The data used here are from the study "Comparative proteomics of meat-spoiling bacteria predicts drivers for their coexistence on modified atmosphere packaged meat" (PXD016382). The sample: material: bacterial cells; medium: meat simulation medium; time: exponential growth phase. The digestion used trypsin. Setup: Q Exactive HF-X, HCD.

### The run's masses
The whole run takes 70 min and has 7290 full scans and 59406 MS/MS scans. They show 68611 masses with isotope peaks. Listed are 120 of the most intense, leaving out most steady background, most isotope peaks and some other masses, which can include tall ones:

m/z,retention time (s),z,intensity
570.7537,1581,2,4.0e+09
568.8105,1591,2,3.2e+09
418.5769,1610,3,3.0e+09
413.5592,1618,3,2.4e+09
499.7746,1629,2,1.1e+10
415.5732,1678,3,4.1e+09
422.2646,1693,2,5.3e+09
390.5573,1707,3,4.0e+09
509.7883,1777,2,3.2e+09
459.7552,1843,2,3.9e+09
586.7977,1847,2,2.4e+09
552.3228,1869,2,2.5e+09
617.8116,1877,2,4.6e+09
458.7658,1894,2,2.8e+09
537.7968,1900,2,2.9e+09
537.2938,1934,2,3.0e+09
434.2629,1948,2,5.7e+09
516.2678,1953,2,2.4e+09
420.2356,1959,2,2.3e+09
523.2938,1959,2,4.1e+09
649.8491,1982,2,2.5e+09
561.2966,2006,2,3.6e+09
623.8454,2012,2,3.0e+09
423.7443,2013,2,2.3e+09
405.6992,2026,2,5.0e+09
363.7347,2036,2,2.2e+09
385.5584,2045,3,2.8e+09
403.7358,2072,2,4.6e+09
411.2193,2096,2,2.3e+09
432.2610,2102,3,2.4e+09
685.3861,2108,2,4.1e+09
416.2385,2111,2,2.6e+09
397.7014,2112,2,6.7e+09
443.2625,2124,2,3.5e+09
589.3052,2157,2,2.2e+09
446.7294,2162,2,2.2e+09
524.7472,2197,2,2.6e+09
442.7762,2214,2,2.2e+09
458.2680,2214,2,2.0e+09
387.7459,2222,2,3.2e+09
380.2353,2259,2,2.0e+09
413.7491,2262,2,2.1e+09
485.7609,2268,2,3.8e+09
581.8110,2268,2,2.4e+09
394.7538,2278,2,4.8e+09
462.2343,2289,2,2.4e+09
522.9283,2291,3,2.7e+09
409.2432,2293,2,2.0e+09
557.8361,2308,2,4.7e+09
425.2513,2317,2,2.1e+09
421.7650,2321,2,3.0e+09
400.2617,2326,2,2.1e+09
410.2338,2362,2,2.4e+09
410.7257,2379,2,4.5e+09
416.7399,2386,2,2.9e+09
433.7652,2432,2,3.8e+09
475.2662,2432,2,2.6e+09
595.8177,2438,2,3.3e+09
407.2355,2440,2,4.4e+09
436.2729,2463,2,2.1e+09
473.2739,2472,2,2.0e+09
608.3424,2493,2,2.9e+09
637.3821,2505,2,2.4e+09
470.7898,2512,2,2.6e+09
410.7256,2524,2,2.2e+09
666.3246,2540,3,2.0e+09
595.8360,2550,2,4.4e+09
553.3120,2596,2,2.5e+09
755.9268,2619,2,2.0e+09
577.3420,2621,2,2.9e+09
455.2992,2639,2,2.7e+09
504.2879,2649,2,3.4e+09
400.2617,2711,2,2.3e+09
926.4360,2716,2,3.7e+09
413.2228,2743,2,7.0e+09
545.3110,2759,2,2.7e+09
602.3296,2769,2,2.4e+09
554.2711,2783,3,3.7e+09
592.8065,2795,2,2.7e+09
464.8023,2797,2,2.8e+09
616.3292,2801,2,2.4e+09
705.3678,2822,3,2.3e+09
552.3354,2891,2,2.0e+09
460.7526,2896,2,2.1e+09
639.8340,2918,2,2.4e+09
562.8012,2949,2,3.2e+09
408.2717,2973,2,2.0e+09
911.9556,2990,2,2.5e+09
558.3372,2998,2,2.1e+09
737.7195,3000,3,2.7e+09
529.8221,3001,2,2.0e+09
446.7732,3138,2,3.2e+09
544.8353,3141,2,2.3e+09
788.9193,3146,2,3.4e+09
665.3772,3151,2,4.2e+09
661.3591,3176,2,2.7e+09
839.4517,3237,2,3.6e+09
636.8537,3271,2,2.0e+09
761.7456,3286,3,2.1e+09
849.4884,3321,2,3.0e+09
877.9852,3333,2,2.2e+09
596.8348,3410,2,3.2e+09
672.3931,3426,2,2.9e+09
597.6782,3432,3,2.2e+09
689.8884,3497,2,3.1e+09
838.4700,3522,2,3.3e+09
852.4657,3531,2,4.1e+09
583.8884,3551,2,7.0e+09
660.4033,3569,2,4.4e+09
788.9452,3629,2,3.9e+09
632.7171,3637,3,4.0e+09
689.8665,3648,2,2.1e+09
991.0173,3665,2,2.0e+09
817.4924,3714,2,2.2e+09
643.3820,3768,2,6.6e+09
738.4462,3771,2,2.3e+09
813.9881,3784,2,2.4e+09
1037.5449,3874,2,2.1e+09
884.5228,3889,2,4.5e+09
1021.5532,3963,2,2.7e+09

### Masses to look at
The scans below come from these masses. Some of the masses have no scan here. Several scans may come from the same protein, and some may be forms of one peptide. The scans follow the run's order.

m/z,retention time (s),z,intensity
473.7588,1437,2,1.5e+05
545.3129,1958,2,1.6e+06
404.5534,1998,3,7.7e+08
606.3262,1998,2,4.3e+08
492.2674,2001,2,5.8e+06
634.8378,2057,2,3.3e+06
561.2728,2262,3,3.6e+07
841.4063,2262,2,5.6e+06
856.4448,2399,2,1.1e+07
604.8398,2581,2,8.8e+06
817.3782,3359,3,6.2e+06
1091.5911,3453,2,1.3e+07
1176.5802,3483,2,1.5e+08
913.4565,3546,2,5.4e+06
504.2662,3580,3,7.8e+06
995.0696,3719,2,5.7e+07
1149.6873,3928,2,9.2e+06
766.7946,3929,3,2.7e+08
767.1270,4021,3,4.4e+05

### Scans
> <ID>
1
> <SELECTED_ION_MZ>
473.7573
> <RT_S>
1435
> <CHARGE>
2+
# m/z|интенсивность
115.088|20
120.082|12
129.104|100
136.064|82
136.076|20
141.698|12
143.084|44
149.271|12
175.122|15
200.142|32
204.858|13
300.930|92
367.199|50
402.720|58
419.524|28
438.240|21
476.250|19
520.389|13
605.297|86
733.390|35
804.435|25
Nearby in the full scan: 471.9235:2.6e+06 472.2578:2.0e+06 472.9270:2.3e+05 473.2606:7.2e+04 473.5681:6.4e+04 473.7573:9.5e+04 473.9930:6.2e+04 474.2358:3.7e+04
Proposed peptides:
#1 AAAKEEATR [almost certain]
Protein: ATP synthase subunit b (atpF, A0A2X0QP91)
Interpreted peaks:
a2	115.088
b2	143.084
y1	175.122
int. AK	200.142
y6(2+)	367.199
y7(2+)	402.720
y8(2+)	438.240
y4	476.250
y5	605.297
y6	733.390
y7	804.435

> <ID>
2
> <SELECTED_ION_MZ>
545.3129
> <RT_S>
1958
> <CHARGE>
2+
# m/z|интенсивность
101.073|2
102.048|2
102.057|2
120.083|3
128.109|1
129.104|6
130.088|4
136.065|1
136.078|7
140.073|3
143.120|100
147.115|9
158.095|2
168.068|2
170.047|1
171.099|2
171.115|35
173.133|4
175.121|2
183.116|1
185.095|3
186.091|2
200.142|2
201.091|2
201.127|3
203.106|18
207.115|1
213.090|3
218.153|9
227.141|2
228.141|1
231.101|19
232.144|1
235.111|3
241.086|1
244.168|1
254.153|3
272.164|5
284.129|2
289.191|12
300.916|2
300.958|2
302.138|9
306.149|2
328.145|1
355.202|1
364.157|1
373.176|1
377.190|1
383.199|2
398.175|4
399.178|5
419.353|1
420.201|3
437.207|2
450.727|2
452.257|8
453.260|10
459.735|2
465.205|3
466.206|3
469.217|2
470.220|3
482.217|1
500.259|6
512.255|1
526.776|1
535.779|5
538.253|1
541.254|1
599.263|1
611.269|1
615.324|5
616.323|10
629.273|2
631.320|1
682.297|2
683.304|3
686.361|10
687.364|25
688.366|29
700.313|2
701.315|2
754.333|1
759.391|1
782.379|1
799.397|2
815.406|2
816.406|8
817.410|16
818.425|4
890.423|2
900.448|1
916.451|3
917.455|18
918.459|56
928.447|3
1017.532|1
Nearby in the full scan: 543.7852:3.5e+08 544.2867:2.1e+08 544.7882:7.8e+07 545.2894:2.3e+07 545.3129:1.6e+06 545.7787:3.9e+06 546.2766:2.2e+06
Proposed peptides:
#1 LGTQ[Ammonia-loss]FTIGAAK [about even]
Protein: ATP synthase subunit b (atpF, A0A2X0QP91), if the peptide is right
Interpreted peaks:
imm F	120.083
y1-H2O	129.104
y1-NH3	130.088
a2	143.120
y1	147.115
b2	171.115
y2-H2O	200.142
y2-NH3	201.127
y2	218.153
a3	244.168
b3-H2O	254.153
b3	272.164
y3	289.191
a4	355.202
b4	383.199
b5-H2O	512.255
b6	631.320

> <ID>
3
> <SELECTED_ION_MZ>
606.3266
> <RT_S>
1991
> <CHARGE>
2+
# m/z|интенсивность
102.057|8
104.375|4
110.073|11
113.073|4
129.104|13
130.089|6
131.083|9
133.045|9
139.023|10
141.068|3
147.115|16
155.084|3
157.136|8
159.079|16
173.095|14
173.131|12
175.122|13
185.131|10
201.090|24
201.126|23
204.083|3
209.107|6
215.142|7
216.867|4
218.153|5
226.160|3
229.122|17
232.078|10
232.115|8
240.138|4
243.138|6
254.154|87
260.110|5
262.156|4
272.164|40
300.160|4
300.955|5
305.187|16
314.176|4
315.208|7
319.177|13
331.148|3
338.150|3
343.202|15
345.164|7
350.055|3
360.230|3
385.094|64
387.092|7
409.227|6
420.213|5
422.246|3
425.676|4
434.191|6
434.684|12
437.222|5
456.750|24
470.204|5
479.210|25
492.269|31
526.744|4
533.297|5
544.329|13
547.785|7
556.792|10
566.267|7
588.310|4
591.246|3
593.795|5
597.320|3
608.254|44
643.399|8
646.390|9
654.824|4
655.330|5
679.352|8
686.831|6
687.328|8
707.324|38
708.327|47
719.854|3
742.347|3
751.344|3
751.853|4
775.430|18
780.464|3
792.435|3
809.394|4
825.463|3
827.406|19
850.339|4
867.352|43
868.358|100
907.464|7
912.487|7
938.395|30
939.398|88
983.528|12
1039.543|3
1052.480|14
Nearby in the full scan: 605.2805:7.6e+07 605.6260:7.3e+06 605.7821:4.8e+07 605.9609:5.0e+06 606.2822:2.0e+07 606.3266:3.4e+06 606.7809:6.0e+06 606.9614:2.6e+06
Proposed peptides:
#1 VEAHELIDSAK [almost certain]
Protein: ATP synthase subunit b (atpF, A0A2X0QP91)
Interpreted peaks:
imm E	102.057
imm H	110.073
y1-H2O	129.104
y1-NH3	130.089
y1	147.115
a2	201.126
y2	218.153
b2	229.122
a3	272.164
b3	300.160
y3	305.187
int. EAH	338.150
a4	409.227
y4	420.213
b4	437.222
y8(2+)	456.750
y9(2+)	492.269
y5	533.297
y10-H2O(2+)	547.785
y10(2+)	556.792
b5	566.267
prec-H2O(2+)	597.320
y6	646.390
b6	679.352
y7	775.430
b7	792.435
b8	907.464
y8	912.487
y9	983.528
Looks chimeric with: AEIEGEM[Oxidation]GDSHVGLQAR (3+), giving y1 175.122, b2 201.090, b3 314.176, y5 544.329, y6 643.399, y7 780.464, y10 1039.543

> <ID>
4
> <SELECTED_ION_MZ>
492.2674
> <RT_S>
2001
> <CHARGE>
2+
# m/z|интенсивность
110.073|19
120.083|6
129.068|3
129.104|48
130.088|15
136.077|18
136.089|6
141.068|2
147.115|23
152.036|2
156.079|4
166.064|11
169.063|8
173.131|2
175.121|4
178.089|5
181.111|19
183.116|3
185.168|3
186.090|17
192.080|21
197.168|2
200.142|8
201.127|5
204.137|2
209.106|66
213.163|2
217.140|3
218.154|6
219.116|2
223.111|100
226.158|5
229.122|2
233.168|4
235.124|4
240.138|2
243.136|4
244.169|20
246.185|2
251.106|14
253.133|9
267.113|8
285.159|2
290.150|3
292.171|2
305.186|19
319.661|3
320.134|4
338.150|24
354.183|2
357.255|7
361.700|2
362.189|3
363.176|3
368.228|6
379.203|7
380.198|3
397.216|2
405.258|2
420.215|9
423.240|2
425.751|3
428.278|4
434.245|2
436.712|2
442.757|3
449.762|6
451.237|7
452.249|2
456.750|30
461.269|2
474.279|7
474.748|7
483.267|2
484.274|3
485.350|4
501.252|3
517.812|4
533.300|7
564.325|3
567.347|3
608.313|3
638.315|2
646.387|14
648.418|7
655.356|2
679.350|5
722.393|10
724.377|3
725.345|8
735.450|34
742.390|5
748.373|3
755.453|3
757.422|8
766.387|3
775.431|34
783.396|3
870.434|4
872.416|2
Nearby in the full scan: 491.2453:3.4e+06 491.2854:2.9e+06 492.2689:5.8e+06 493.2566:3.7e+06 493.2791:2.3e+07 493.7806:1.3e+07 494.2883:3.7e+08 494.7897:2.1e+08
Relative to scan 3, the neutral mass is about 228.12 Da lighter. The peaks in common include that scan's y1, y2, y3, y4, y5, y6, y7 and y8(2+). Shifted by that mass: scan 3's b4 to 209.106 (b2 here), b5 to 338.150 (b3 here), b6 to 451.237 (b4 here), b7 to 564.325 (b5 here), b8 to 679.350 (b6 here).
Proposed peptides:
#1 AHELIDSAK [almost certain]
Protein: ATP synthase subunit b (atpF, A0A2X0QP91)
Interpreted peaks:
imm H	110.073
y1-H2O	129.104
y1-NH3	130.088
y1	147.115
a2	181.111
y2-H2O	200.142
y2-NH3	201.127
b2	209.106
y2	218.154
y3	305.186
b3	338.150
int. HEL-H2O	362.189
int. HEL	380.198
y4	420.215
a4	423.240
b4	451.237
y8(2+)	456.750
prec-H2O(2+)	483.267
y5	533.300
b5	564.325
y6	646.387
b6	679.350
b7-H2O	748.373
y7-H2O	757.422
b7	766.387
y7	775.431

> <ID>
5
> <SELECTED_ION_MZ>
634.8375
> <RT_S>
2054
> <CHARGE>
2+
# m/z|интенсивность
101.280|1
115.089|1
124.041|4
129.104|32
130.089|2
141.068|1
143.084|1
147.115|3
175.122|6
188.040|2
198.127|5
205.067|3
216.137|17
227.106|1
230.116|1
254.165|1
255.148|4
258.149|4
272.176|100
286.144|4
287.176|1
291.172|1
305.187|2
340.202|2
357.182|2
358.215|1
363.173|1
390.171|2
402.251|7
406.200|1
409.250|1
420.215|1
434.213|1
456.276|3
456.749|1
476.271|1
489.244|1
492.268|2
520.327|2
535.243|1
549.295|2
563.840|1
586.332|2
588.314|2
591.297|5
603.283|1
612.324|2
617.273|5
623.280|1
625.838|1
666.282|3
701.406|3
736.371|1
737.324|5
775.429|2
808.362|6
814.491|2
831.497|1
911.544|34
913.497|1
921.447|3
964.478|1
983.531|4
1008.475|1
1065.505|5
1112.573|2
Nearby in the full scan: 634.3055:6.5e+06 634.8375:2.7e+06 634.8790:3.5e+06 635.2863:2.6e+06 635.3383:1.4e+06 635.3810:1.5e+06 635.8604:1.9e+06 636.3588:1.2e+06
Relative to scan 3, the neutral mass is about 57.02 Da heavier. Recurring here: that scan's y1, y3, y4, y7, y8(2+), y9 and y9(2+). Moved by the same mass: that scan's b2 to 286.144, b3 to 357.182, b5 to 623.280, b6 to 736.371, b8 to 964.478.
Proposed peptides:
#1 [Carbamidomethyl]-VEAHELIDSAK [more likely than not]
Protein: ATP synthase subunit b (atpF, A0A2X0QP91), if the peptide is right
Interpreted peaks:
a1	129.104
y1-NH3	130.089
y1	147.115
a2	258.149
b2	286.144
y3-H2O	287.176
y3	305.187
b3	357.182
y4	420.215
y8(2+)	456.749
y9(2+)	492.268
b5	623.280
b6	736.371
y7	775.429
b8	964.478
y9	983.531
y10	1112.573

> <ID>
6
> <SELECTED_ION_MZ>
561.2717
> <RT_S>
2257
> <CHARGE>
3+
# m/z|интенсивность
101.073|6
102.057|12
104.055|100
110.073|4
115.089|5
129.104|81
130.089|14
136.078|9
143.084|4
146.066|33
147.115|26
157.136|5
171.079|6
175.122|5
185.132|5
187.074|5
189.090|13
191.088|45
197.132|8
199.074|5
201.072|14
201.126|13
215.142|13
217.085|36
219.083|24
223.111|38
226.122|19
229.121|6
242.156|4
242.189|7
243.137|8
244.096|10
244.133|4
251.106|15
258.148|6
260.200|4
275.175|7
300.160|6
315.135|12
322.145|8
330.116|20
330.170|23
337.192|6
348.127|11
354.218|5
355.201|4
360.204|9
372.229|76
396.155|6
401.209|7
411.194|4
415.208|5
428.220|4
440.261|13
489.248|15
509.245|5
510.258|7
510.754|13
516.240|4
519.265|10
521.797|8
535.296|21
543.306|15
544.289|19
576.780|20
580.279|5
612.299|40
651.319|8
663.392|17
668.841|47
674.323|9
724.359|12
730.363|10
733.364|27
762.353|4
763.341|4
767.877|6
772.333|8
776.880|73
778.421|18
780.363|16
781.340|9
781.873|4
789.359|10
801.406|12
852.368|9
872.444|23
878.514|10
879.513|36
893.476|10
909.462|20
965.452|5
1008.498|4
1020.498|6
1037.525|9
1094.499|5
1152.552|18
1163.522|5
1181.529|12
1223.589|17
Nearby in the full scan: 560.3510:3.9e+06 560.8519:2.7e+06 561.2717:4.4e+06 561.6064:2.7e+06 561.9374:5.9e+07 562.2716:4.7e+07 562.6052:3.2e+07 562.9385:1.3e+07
Proposed peptides:
#1 EEHIAAEIDNAENAR [highly likely]
Protein: ATP synthase subunit b (atpF, A0A2X0QP91)
Interpreted peaks:
a1	102.057
imm H	110.073
y1	175.122
y3	360.204
b3	396.155
y4	489.248
b4	509.245
b5	580.279
b6	651.319
b7-H2O	762.353
y14-H2O(2+)	767.877
y7-NH3	772.333
y14(2+)	776.880
b7	780.363
y7	789.359
Looks chimeric with: MSELADQMDKYPQK (3+), giving y1 147.115, b2 219.083, y2 275.175, b3 348.127, y3 372.229, y4 535.296, y5 663.392, y6 778.421, y7 909.462, y8 1037.525, y9 1152.552, y10 1223.589

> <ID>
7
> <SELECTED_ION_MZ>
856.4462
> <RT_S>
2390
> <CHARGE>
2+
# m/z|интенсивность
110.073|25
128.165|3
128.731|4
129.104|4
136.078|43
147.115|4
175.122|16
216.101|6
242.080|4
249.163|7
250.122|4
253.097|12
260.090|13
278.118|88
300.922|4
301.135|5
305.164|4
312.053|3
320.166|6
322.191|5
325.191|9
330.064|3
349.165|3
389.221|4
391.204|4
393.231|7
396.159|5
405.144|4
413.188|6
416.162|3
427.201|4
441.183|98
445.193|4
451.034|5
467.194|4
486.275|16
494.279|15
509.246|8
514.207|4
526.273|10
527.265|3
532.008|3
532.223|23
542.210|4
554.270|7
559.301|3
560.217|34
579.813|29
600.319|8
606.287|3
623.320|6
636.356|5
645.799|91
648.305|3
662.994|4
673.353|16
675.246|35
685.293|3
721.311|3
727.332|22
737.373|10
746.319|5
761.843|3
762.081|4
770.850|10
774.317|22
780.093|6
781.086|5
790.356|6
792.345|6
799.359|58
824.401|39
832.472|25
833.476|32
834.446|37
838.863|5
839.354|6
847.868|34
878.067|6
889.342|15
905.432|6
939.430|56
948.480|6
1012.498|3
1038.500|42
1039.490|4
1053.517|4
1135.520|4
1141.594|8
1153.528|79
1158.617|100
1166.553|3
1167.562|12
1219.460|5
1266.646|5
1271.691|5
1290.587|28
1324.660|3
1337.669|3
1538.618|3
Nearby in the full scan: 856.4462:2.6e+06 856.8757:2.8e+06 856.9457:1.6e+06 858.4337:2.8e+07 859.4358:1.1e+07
Proposed peptides:
#1 YNYIPLNPHNPNQK [almost certain]
Protein: Quinol oxidase subunit 2 (qoxA, A0A1D2L6J8)
Interpreted peaks:
imm H	110.073
y1-H2O	129.104
imm Y	136.078
y1	147.115
a2	250.122
b2	278.118
int. PLN	325.191
int. NPH	349.165
y3	389.221
int. NYI	391.204
a3	413.188
b3	441.183
y4	486.275
a4	526.273
b4	554.270
y10(2+)	579.813
y5	600.319
y11(2+)	636.356
int. PLNPHN	673.353
y6	737.373
y8	948.480
y10-NH3	1141.594
y10	1158.617

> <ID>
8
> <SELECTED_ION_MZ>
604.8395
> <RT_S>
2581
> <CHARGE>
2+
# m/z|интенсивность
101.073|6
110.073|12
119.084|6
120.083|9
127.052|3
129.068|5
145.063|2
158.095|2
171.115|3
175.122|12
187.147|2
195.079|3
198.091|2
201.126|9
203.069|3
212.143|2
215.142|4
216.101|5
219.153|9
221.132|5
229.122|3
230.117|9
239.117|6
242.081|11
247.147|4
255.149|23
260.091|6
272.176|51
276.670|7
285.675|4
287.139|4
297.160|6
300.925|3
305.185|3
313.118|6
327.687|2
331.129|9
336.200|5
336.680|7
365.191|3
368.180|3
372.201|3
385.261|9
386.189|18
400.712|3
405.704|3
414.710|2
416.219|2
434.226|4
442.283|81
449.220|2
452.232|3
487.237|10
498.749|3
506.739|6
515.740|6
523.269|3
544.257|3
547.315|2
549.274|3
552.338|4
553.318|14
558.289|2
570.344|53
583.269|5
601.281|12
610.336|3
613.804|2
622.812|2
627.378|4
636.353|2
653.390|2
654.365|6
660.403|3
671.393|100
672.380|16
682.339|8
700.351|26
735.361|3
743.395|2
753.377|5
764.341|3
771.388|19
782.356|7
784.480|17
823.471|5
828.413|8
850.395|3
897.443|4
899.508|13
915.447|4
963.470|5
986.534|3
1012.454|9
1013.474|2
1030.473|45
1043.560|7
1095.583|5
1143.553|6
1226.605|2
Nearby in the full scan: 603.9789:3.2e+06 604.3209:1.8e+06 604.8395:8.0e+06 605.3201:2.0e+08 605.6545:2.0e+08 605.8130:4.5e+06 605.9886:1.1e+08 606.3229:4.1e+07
Proposed peptides:
#1 IGSQYLLEGTK [more likely than not]
Protein: Chaperone protein ClpB (clpB, A0A1D2LWE4), if the peptide is right
Interpreted peaks:
imm Q	101.073
b2	171.115
y3	305.185
y4-H2O	416.219
y4	434.226
y5	547.315
b5	549.274
y6	660.403
y7	823.471
y10	1095.583

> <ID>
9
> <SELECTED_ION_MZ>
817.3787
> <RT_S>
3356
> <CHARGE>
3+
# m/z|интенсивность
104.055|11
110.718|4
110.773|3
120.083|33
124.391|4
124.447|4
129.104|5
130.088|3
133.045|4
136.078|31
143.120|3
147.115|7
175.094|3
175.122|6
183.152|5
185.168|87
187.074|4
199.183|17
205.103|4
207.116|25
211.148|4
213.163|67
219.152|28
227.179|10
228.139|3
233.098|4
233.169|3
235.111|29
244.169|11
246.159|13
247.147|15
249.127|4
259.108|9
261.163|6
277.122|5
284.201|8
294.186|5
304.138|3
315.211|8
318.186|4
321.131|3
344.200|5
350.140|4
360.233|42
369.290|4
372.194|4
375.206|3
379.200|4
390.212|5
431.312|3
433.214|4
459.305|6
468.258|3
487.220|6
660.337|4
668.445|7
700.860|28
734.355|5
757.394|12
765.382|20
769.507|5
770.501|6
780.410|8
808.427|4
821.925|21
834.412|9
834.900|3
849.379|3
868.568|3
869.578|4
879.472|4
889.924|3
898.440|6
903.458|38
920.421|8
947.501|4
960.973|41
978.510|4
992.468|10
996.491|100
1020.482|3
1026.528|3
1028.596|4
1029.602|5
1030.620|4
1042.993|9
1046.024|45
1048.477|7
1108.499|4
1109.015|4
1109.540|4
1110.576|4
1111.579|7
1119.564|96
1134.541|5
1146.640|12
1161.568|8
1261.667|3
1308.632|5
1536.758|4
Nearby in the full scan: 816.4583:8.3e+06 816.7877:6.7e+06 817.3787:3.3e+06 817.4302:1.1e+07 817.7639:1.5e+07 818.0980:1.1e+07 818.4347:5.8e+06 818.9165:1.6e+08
Proposed peptides:
#1 YAMTGMQMDLFLQADHEGTYK [almost certain]
Protein: Quinol oxidase subunit 2 (qoxA, A0A1D2L6J8)
Interpreted peaks:
imm M	104.055
imm F	120.083
y1-H2O	129.104
y1-NH3	130.088
imm Y	136.078
y1	147.115
a2	207.116
b2	235.111
y4	468.258
y6	734.355
y14(2+)	834.412
y7	849.379
y15-NH3(2+)	889.924
y15(2+)	898.440
y8	920.421
y17(2+)	992.468
y18(2+)	1042.993
y9	1048.477
y19(2+)	1108.499
y10	1161.568
y11	1308.632
y13	1536.758
Looks chimeric with: SGNLDPAVVPYLMEK (2+), giving b3 259.108, b4 372.194, b5 487.220, y6 780.410, y7 879.472, y10 1146.640, y11 1261.667

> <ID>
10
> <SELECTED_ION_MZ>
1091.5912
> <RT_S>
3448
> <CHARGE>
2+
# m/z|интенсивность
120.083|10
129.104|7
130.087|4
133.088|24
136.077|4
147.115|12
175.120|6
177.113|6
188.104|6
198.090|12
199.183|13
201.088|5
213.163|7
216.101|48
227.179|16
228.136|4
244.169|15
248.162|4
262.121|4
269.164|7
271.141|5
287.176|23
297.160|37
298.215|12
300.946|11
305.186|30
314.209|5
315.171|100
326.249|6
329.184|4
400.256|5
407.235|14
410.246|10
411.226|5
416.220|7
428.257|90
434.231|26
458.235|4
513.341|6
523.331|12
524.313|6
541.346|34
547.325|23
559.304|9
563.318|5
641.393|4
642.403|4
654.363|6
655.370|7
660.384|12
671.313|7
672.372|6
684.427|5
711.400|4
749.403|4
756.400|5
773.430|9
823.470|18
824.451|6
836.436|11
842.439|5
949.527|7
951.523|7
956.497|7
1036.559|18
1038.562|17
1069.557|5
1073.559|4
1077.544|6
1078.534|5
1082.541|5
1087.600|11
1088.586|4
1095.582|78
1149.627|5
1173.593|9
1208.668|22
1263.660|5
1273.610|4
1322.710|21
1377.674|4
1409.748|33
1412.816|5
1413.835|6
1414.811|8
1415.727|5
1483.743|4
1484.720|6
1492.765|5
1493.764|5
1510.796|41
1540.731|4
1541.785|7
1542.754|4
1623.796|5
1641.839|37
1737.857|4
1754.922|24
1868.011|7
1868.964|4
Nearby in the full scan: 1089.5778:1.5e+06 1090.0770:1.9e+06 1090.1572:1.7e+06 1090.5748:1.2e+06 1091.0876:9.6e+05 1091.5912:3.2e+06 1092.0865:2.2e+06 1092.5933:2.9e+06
Proposed peptides:
#1 NTVIIMTSNIGSQYLLEGTK [almost certain]
Protein: Chaperone protein ClpB (clpB, A0A1D2LWE4)
Interpreted peaks:
y1-H2O	129.104
y1-NH3	130.087
imm Y	136.077
y1	147.115
a2	188.104
b2-H2O	198.090
int. II-CO	199.183
int. VI	213.163
b2	216.101
int. II	227.179
int. NI	228.136
y2	248.162
a3	287.176
b3-H2O	297.160
y3	305.186
int. TVI	314.209
b3	315.171
int. VII	326.249
b4-H2O	410.246
b4-NH3	411.226
y4-H2O	416.220
b4	428.257
y4	434.231
b5-H2O	523.331
b5-NH3	524.313
b5	541.346
b7-NH3	756.400
b7	773.430
y7	823.470
y8	951.523
b9-H2O	956.497
y9	1038.562
b10	1087.600
y10	1095.582
y11	1208.668
y12	1322.710
y13	1409.748
y14-NH3	1493.764
y14	1510.796
y15	1641.839
y16	1754.922
y17	1868.011

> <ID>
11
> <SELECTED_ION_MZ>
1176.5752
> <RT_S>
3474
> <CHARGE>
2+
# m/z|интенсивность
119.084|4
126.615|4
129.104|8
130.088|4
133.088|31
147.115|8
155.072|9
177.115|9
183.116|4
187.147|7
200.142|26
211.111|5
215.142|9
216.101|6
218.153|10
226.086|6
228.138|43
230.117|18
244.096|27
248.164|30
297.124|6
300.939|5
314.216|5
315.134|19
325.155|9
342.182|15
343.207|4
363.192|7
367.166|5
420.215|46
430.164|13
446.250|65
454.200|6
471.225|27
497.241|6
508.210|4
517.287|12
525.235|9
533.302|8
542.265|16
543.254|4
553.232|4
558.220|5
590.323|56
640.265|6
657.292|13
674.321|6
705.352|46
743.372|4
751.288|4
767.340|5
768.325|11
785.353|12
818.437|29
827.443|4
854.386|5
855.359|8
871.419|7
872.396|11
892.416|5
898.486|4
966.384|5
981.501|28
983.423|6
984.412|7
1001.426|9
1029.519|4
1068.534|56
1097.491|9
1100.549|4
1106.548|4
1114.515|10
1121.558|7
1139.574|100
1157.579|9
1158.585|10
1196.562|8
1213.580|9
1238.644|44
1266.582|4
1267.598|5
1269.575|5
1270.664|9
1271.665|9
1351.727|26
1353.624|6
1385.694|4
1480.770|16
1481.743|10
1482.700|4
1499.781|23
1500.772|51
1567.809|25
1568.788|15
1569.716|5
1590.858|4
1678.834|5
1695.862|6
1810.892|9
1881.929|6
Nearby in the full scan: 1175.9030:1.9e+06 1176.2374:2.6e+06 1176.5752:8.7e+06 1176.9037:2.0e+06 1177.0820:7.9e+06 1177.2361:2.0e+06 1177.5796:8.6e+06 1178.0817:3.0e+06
Proposed peptides:
#1 NLNEADQSELVASYIDGLGDTK [highly likely]
Protein: ATP synthase subunit b (atpF, A0A2X0QP91)
Interpreted peaks:
y1-H2O	129.104
y1-NH3	130.088
y1	147.115
a2	200.142
b2-NH3	211.111
int. QS	216.101
int. NE-H2O	226.086
b2	228.138
int. NE	244.096
y2	248.164
int. NEA-H2O	297.124
int. NEA	315.134
b3-NH3	325.155
b3	342.182
y3	363.192
y4	420.215
int. NEAD	430.164
b4-NH3	454.200
b4	471.225
b5-NH3	525.235
y5	533.302
b5	542.265
y6	590.323
b6-NH3	640.265
b6	657.292
y7	705.352
b7-H2O	767.340
b7-NH3	768.325
b7	785.353
y8	818.437
b8-NH3	855.359
y9	981.501
b9-H2O	983.423
b9-NH3	984.412
b9	1001.426
y10	1068.534
b10-NH3	1097.491
b10	1114.515
y11-H2O	1121.558
y11	1139.574
b11-NH3	1196.562
b11	1213.580
y12	1238.644
b12-NH3	1267.598
y13	1351.727
y14	1480.770
y15	1567.809
y16-NH3	1678.834
y16	1695.862
y17	1810.892
y18	1881.929

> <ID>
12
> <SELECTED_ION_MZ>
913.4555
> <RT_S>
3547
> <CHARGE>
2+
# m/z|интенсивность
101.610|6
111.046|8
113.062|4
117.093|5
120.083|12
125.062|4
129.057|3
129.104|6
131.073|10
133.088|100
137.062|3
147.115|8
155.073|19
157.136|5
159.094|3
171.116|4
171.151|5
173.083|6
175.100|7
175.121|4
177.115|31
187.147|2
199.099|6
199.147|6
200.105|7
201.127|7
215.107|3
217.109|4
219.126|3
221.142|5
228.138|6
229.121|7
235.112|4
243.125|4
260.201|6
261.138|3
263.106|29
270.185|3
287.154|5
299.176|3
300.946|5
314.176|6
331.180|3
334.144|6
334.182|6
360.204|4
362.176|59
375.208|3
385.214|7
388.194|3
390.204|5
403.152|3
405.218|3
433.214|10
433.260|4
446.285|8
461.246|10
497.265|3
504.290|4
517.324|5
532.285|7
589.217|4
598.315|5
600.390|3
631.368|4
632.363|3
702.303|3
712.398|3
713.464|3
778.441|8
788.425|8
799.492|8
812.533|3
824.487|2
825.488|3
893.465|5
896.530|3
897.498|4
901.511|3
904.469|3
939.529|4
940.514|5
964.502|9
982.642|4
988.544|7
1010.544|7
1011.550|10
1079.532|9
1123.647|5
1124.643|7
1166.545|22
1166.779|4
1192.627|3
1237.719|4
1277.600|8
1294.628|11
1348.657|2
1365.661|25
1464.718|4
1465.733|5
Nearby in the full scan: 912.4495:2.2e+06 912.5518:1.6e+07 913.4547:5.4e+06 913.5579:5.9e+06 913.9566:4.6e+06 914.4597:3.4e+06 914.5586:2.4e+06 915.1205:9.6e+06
Proposed peptides:
#1 FDVVAQSDADFNAWIK [almost certain]
Protein: Quinol oxidase subunit 2 (qoxA, A0A1D2L6J8)
Interpreted peaks:
imm F	120.083
y1-H2O	129.104
y1	147.115
imm W	159.094
a2	235.112
y2	260.201
b2	263.106
int. VVA	270.185
int. VAQ	299.176
int. DVV	314.176
int. ADF	334.144
a3	334.182
b3	362.176
int. DVVA	385.214
y3	446.285
b4	461.246
a5	504.290
y4	517.324
b5	532.285
y5	631.368
y6	778.441
y7	893.465
y8	964.502
y9	1079.532
y11-NH3	1277.600
y11	1294.628
y12	1365.661

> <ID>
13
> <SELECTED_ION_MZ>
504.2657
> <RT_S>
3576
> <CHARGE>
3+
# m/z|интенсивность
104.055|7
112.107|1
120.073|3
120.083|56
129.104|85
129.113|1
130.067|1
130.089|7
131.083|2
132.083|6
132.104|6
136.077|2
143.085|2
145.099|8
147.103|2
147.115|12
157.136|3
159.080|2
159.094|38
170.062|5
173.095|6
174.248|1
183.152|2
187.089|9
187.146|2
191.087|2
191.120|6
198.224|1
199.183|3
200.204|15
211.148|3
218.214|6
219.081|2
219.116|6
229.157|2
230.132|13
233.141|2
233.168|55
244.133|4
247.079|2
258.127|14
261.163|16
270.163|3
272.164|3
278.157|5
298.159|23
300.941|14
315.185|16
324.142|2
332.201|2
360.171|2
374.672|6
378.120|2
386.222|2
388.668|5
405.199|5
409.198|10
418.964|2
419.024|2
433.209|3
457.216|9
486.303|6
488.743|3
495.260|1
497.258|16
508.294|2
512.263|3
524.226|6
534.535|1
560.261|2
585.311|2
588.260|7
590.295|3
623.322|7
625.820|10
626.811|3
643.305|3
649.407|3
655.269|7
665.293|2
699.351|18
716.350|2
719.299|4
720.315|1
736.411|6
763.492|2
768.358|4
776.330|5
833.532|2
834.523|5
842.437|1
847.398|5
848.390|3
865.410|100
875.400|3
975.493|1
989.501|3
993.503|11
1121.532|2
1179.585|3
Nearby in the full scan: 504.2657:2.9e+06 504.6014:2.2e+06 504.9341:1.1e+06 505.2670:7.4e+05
Proposed peptides:
#1 IFAWKPLMDMMK [almost certain]
Protein: ATP synthase subunit b (atpF, A0A2X0QP91)
Interpreted peaks:
imm M	104.055
imm F	120.083
y1-H2O	129.104
y1-NH3	130.089
y1	147.115
imm W	159.094
int. PL-CO	183.152
int. FA-CO	191.120
int. PL	211.148
int. MD-CO	219.081
int. FA	219.116
int. AW-CO	230.132
a2	233.168
int. MD	247.079
int. AW	258.127
b2	261.163
y2	278.157
int. WK	315.185
b3	332.201
int. MDM	378.120
int. AWK	386.222
int. FAW	405.199
y3	409.198
y7(2+)	433.209
int. PLMD	457.216
y8-NH3(2+)	488.743
y8(2+)	497.258
y4	524.226
int. PLMDM	588.260
y9(2+)	590.295
y10(2+)	625.820
y5	655.269
y11(2+)	699.351
int. PLMDMM	719.299
y6	768.358
y7-H2O	847.398
y7-NH3	848.390
y7	865.410
y8-H2O	975.493
y8	993.503
y9	1179.585

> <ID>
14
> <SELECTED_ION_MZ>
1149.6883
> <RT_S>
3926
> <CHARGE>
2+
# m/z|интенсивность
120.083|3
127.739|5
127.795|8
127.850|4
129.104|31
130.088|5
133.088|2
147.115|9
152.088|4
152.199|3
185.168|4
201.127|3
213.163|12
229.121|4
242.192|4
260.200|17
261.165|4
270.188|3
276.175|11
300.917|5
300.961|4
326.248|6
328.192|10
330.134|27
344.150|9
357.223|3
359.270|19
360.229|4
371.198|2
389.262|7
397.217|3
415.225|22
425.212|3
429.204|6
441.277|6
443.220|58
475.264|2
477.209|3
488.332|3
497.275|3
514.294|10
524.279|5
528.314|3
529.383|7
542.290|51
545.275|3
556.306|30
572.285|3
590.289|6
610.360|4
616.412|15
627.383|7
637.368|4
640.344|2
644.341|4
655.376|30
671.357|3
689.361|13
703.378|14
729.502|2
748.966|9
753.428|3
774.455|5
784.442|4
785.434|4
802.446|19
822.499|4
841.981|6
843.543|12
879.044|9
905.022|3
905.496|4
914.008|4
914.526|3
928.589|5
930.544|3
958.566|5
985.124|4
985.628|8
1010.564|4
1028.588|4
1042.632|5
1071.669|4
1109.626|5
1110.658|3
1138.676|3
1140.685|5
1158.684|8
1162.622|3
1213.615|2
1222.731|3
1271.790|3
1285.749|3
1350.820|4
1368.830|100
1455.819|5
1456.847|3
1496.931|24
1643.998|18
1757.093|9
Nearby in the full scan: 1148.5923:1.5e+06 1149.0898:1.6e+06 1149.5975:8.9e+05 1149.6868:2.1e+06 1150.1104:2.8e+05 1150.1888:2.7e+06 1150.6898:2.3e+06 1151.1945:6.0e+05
Proposed peptides:
#1 VDDIVLFKPLSLDNISGIVLK [almost certain]
Protein: Chaperone protein ClpB (clpB, A0A1D2LWE4)
Interpreted peaks:
imm F	120.083
y1-H2O	129.104
y1-NH3	130.088
y1	147.115
int. IV-CO	185.168
int. LS	201.127
int. IV	213.163
int. DI	229.121
y2-H2O	242.192
y2	260.200
int. LF	261.165
int. FK	276.175
int. IVL	326.248
int. DIV	328.192
b3	330.134
int. DDI	344.150
y3	359.270
int. LFK	389.262
a4	415.225
b4-H2O	425.212
int. DIVL	441.277
b4	443.220
int. VLFK	488.332
a5	514.294
b5-H2O	524.279
y5	529.383
b5	542.290
y6	616.412
y12-H2O(2+)	627.383
b6-H2O	637.368
int. PLSLDN	640.344
b6	655.376
y7	729.502
y14(2+)	748.966
a7	774.455
b7-H2O	784.442
b14(2+)	785.434
b7	802.446
y15(2+)	822.499
b15(2+)	841.981
y8	843.543
y16(2+)	879.044
b17-NH3(2+)	905.496
b17(2+)	914.008
b8	930.544
y9	958.566
y18(2+)	985.124
y18(2+) iso1	985.628
b9-NH3	1010.564
y19(2+)	1042.632
b10	1140.685
y11	1158.684
y13-H2O	1350.820
y13	1368.830
b13	1455.819
y14	1496.931
y15	1643.998
y16	1757.093

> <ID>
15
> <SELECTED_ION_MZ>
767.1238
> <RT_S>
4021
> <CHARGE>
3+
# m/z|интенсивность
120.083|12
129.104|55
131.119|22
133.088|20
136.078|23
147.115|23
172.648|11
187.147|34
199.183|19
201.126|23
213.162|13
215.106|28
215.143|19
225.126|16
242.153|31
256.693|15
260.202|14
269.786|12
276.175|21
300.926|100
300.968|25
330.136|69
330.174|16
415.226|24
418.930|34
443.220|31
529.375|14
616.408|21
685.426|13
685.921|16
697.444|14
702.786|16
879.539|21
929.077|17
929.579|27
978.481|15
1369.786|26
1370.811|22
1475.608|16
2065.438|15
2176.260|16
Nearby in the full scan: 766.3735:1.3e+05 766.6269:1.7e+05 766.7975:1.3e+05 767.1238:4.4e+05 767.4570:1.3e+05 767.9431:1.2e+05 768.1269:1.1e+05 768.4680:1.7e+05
Against scan 14, this peptide measures about 0.99 Da heavier. Recurring here: that scan's b3, b4, y1, y2, y5 and y6. Shifted by that mass, divided by the ion's charge: scan 14's y16(2+) to 879.539.
Proposed peptides:
#1 VDDIVLFKPLSLDN[Deamidated]ISGIVLK [more likely than not]
Protein: Chaperone protein ClpB (clpB, A0A1D2LWE4), if the peptide is right
Interpreted peaks:
imm F	120.083
y1-H2O	129.104
y1	147.115
b2	215.106
y2	260.202
b3	330.136
a4	415.226
b4	443.220
y5	529.375
y6	616.408
y16(2+)	879.539
y17(2+)	929.077
y17(2+) iso1	929.579
y13	1369.786

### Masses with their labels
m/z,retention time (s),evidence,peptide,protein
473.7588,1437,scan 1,AAAKEEATR,atpF
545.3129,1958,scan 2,LGTQ[Ammonia-loss]FTIGAAK (only a guess),"atpF, if the peptide is right"
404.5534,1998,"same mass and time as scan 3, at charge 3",VEAHELIDSAK,atpF
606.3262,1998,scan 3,VEAHELIDSAK,atpF
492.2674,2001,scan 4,AHELIDSAK,atpF
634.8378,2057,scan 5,[Carbamidomethyl]-VEAHELIDSAK (uncertain),"atpF, if the peptide is right"
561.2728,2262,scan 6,EEHIAAEIDNAENAR,atpF
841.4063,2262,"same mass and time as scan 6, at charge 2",EEHIAAEIDNAENAR,atpF
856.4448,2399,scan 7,YNYIPLNPHNPNQK,qoxA
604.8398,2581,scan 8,IGSQYLLEGTK (uncertain),"clpB, if the peptide is right"
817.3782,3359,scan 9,YAMTGMQMDLFLQADHEGTYK,qoxA
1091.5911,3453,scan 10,NTVIIMTSNIGSQYLLEGTK,clpB
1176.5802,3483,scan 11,NLNEADQSELVASYIDGLGDTK,atpF
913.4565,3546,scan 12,FDVVAQSDADFNAWIK,qoxA
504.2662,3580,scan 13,IFAWKPLMDMMK,atpF
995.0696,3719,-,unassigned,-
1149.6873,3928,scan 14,VDDIVLFKPLSLDNISGIVLK,clpB
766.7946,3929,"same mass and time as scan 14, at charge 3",VDDIVLFKPLSLDNISGIVLK,clpB
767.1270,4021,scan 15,VDDIVLFKPLSLDN[Deamidated]ISGIVLK (uncertain),"clpB, if the peptide is right"

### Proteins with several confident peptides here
- Scans 1, 3, 4, 6, 11 and 13: 6 peptides of ATP synthase subunit b (atpF, A0A2X0QP91). These scans cover residues 35-46, 49-63, 82-92, 104-112 and 151-172 of its 172 residues. Scans 2 and 5 may belong here too.
- Scans 7, 9 and 12: 3 peptides of Quinol oxidase subunit 2 (qoxA, A0A1D2L6J8). These scans cover residues 183-203, 219-234 and 285-298 of its 336 residues.
- Scans 10 and 14: 2 peptides of Chaperone protein ClpB (clpB, A0A1D2LWE4). These scans cover residues 713-732 and 760-780 of its 862 residues. Scans 8 and 15 may belong here too.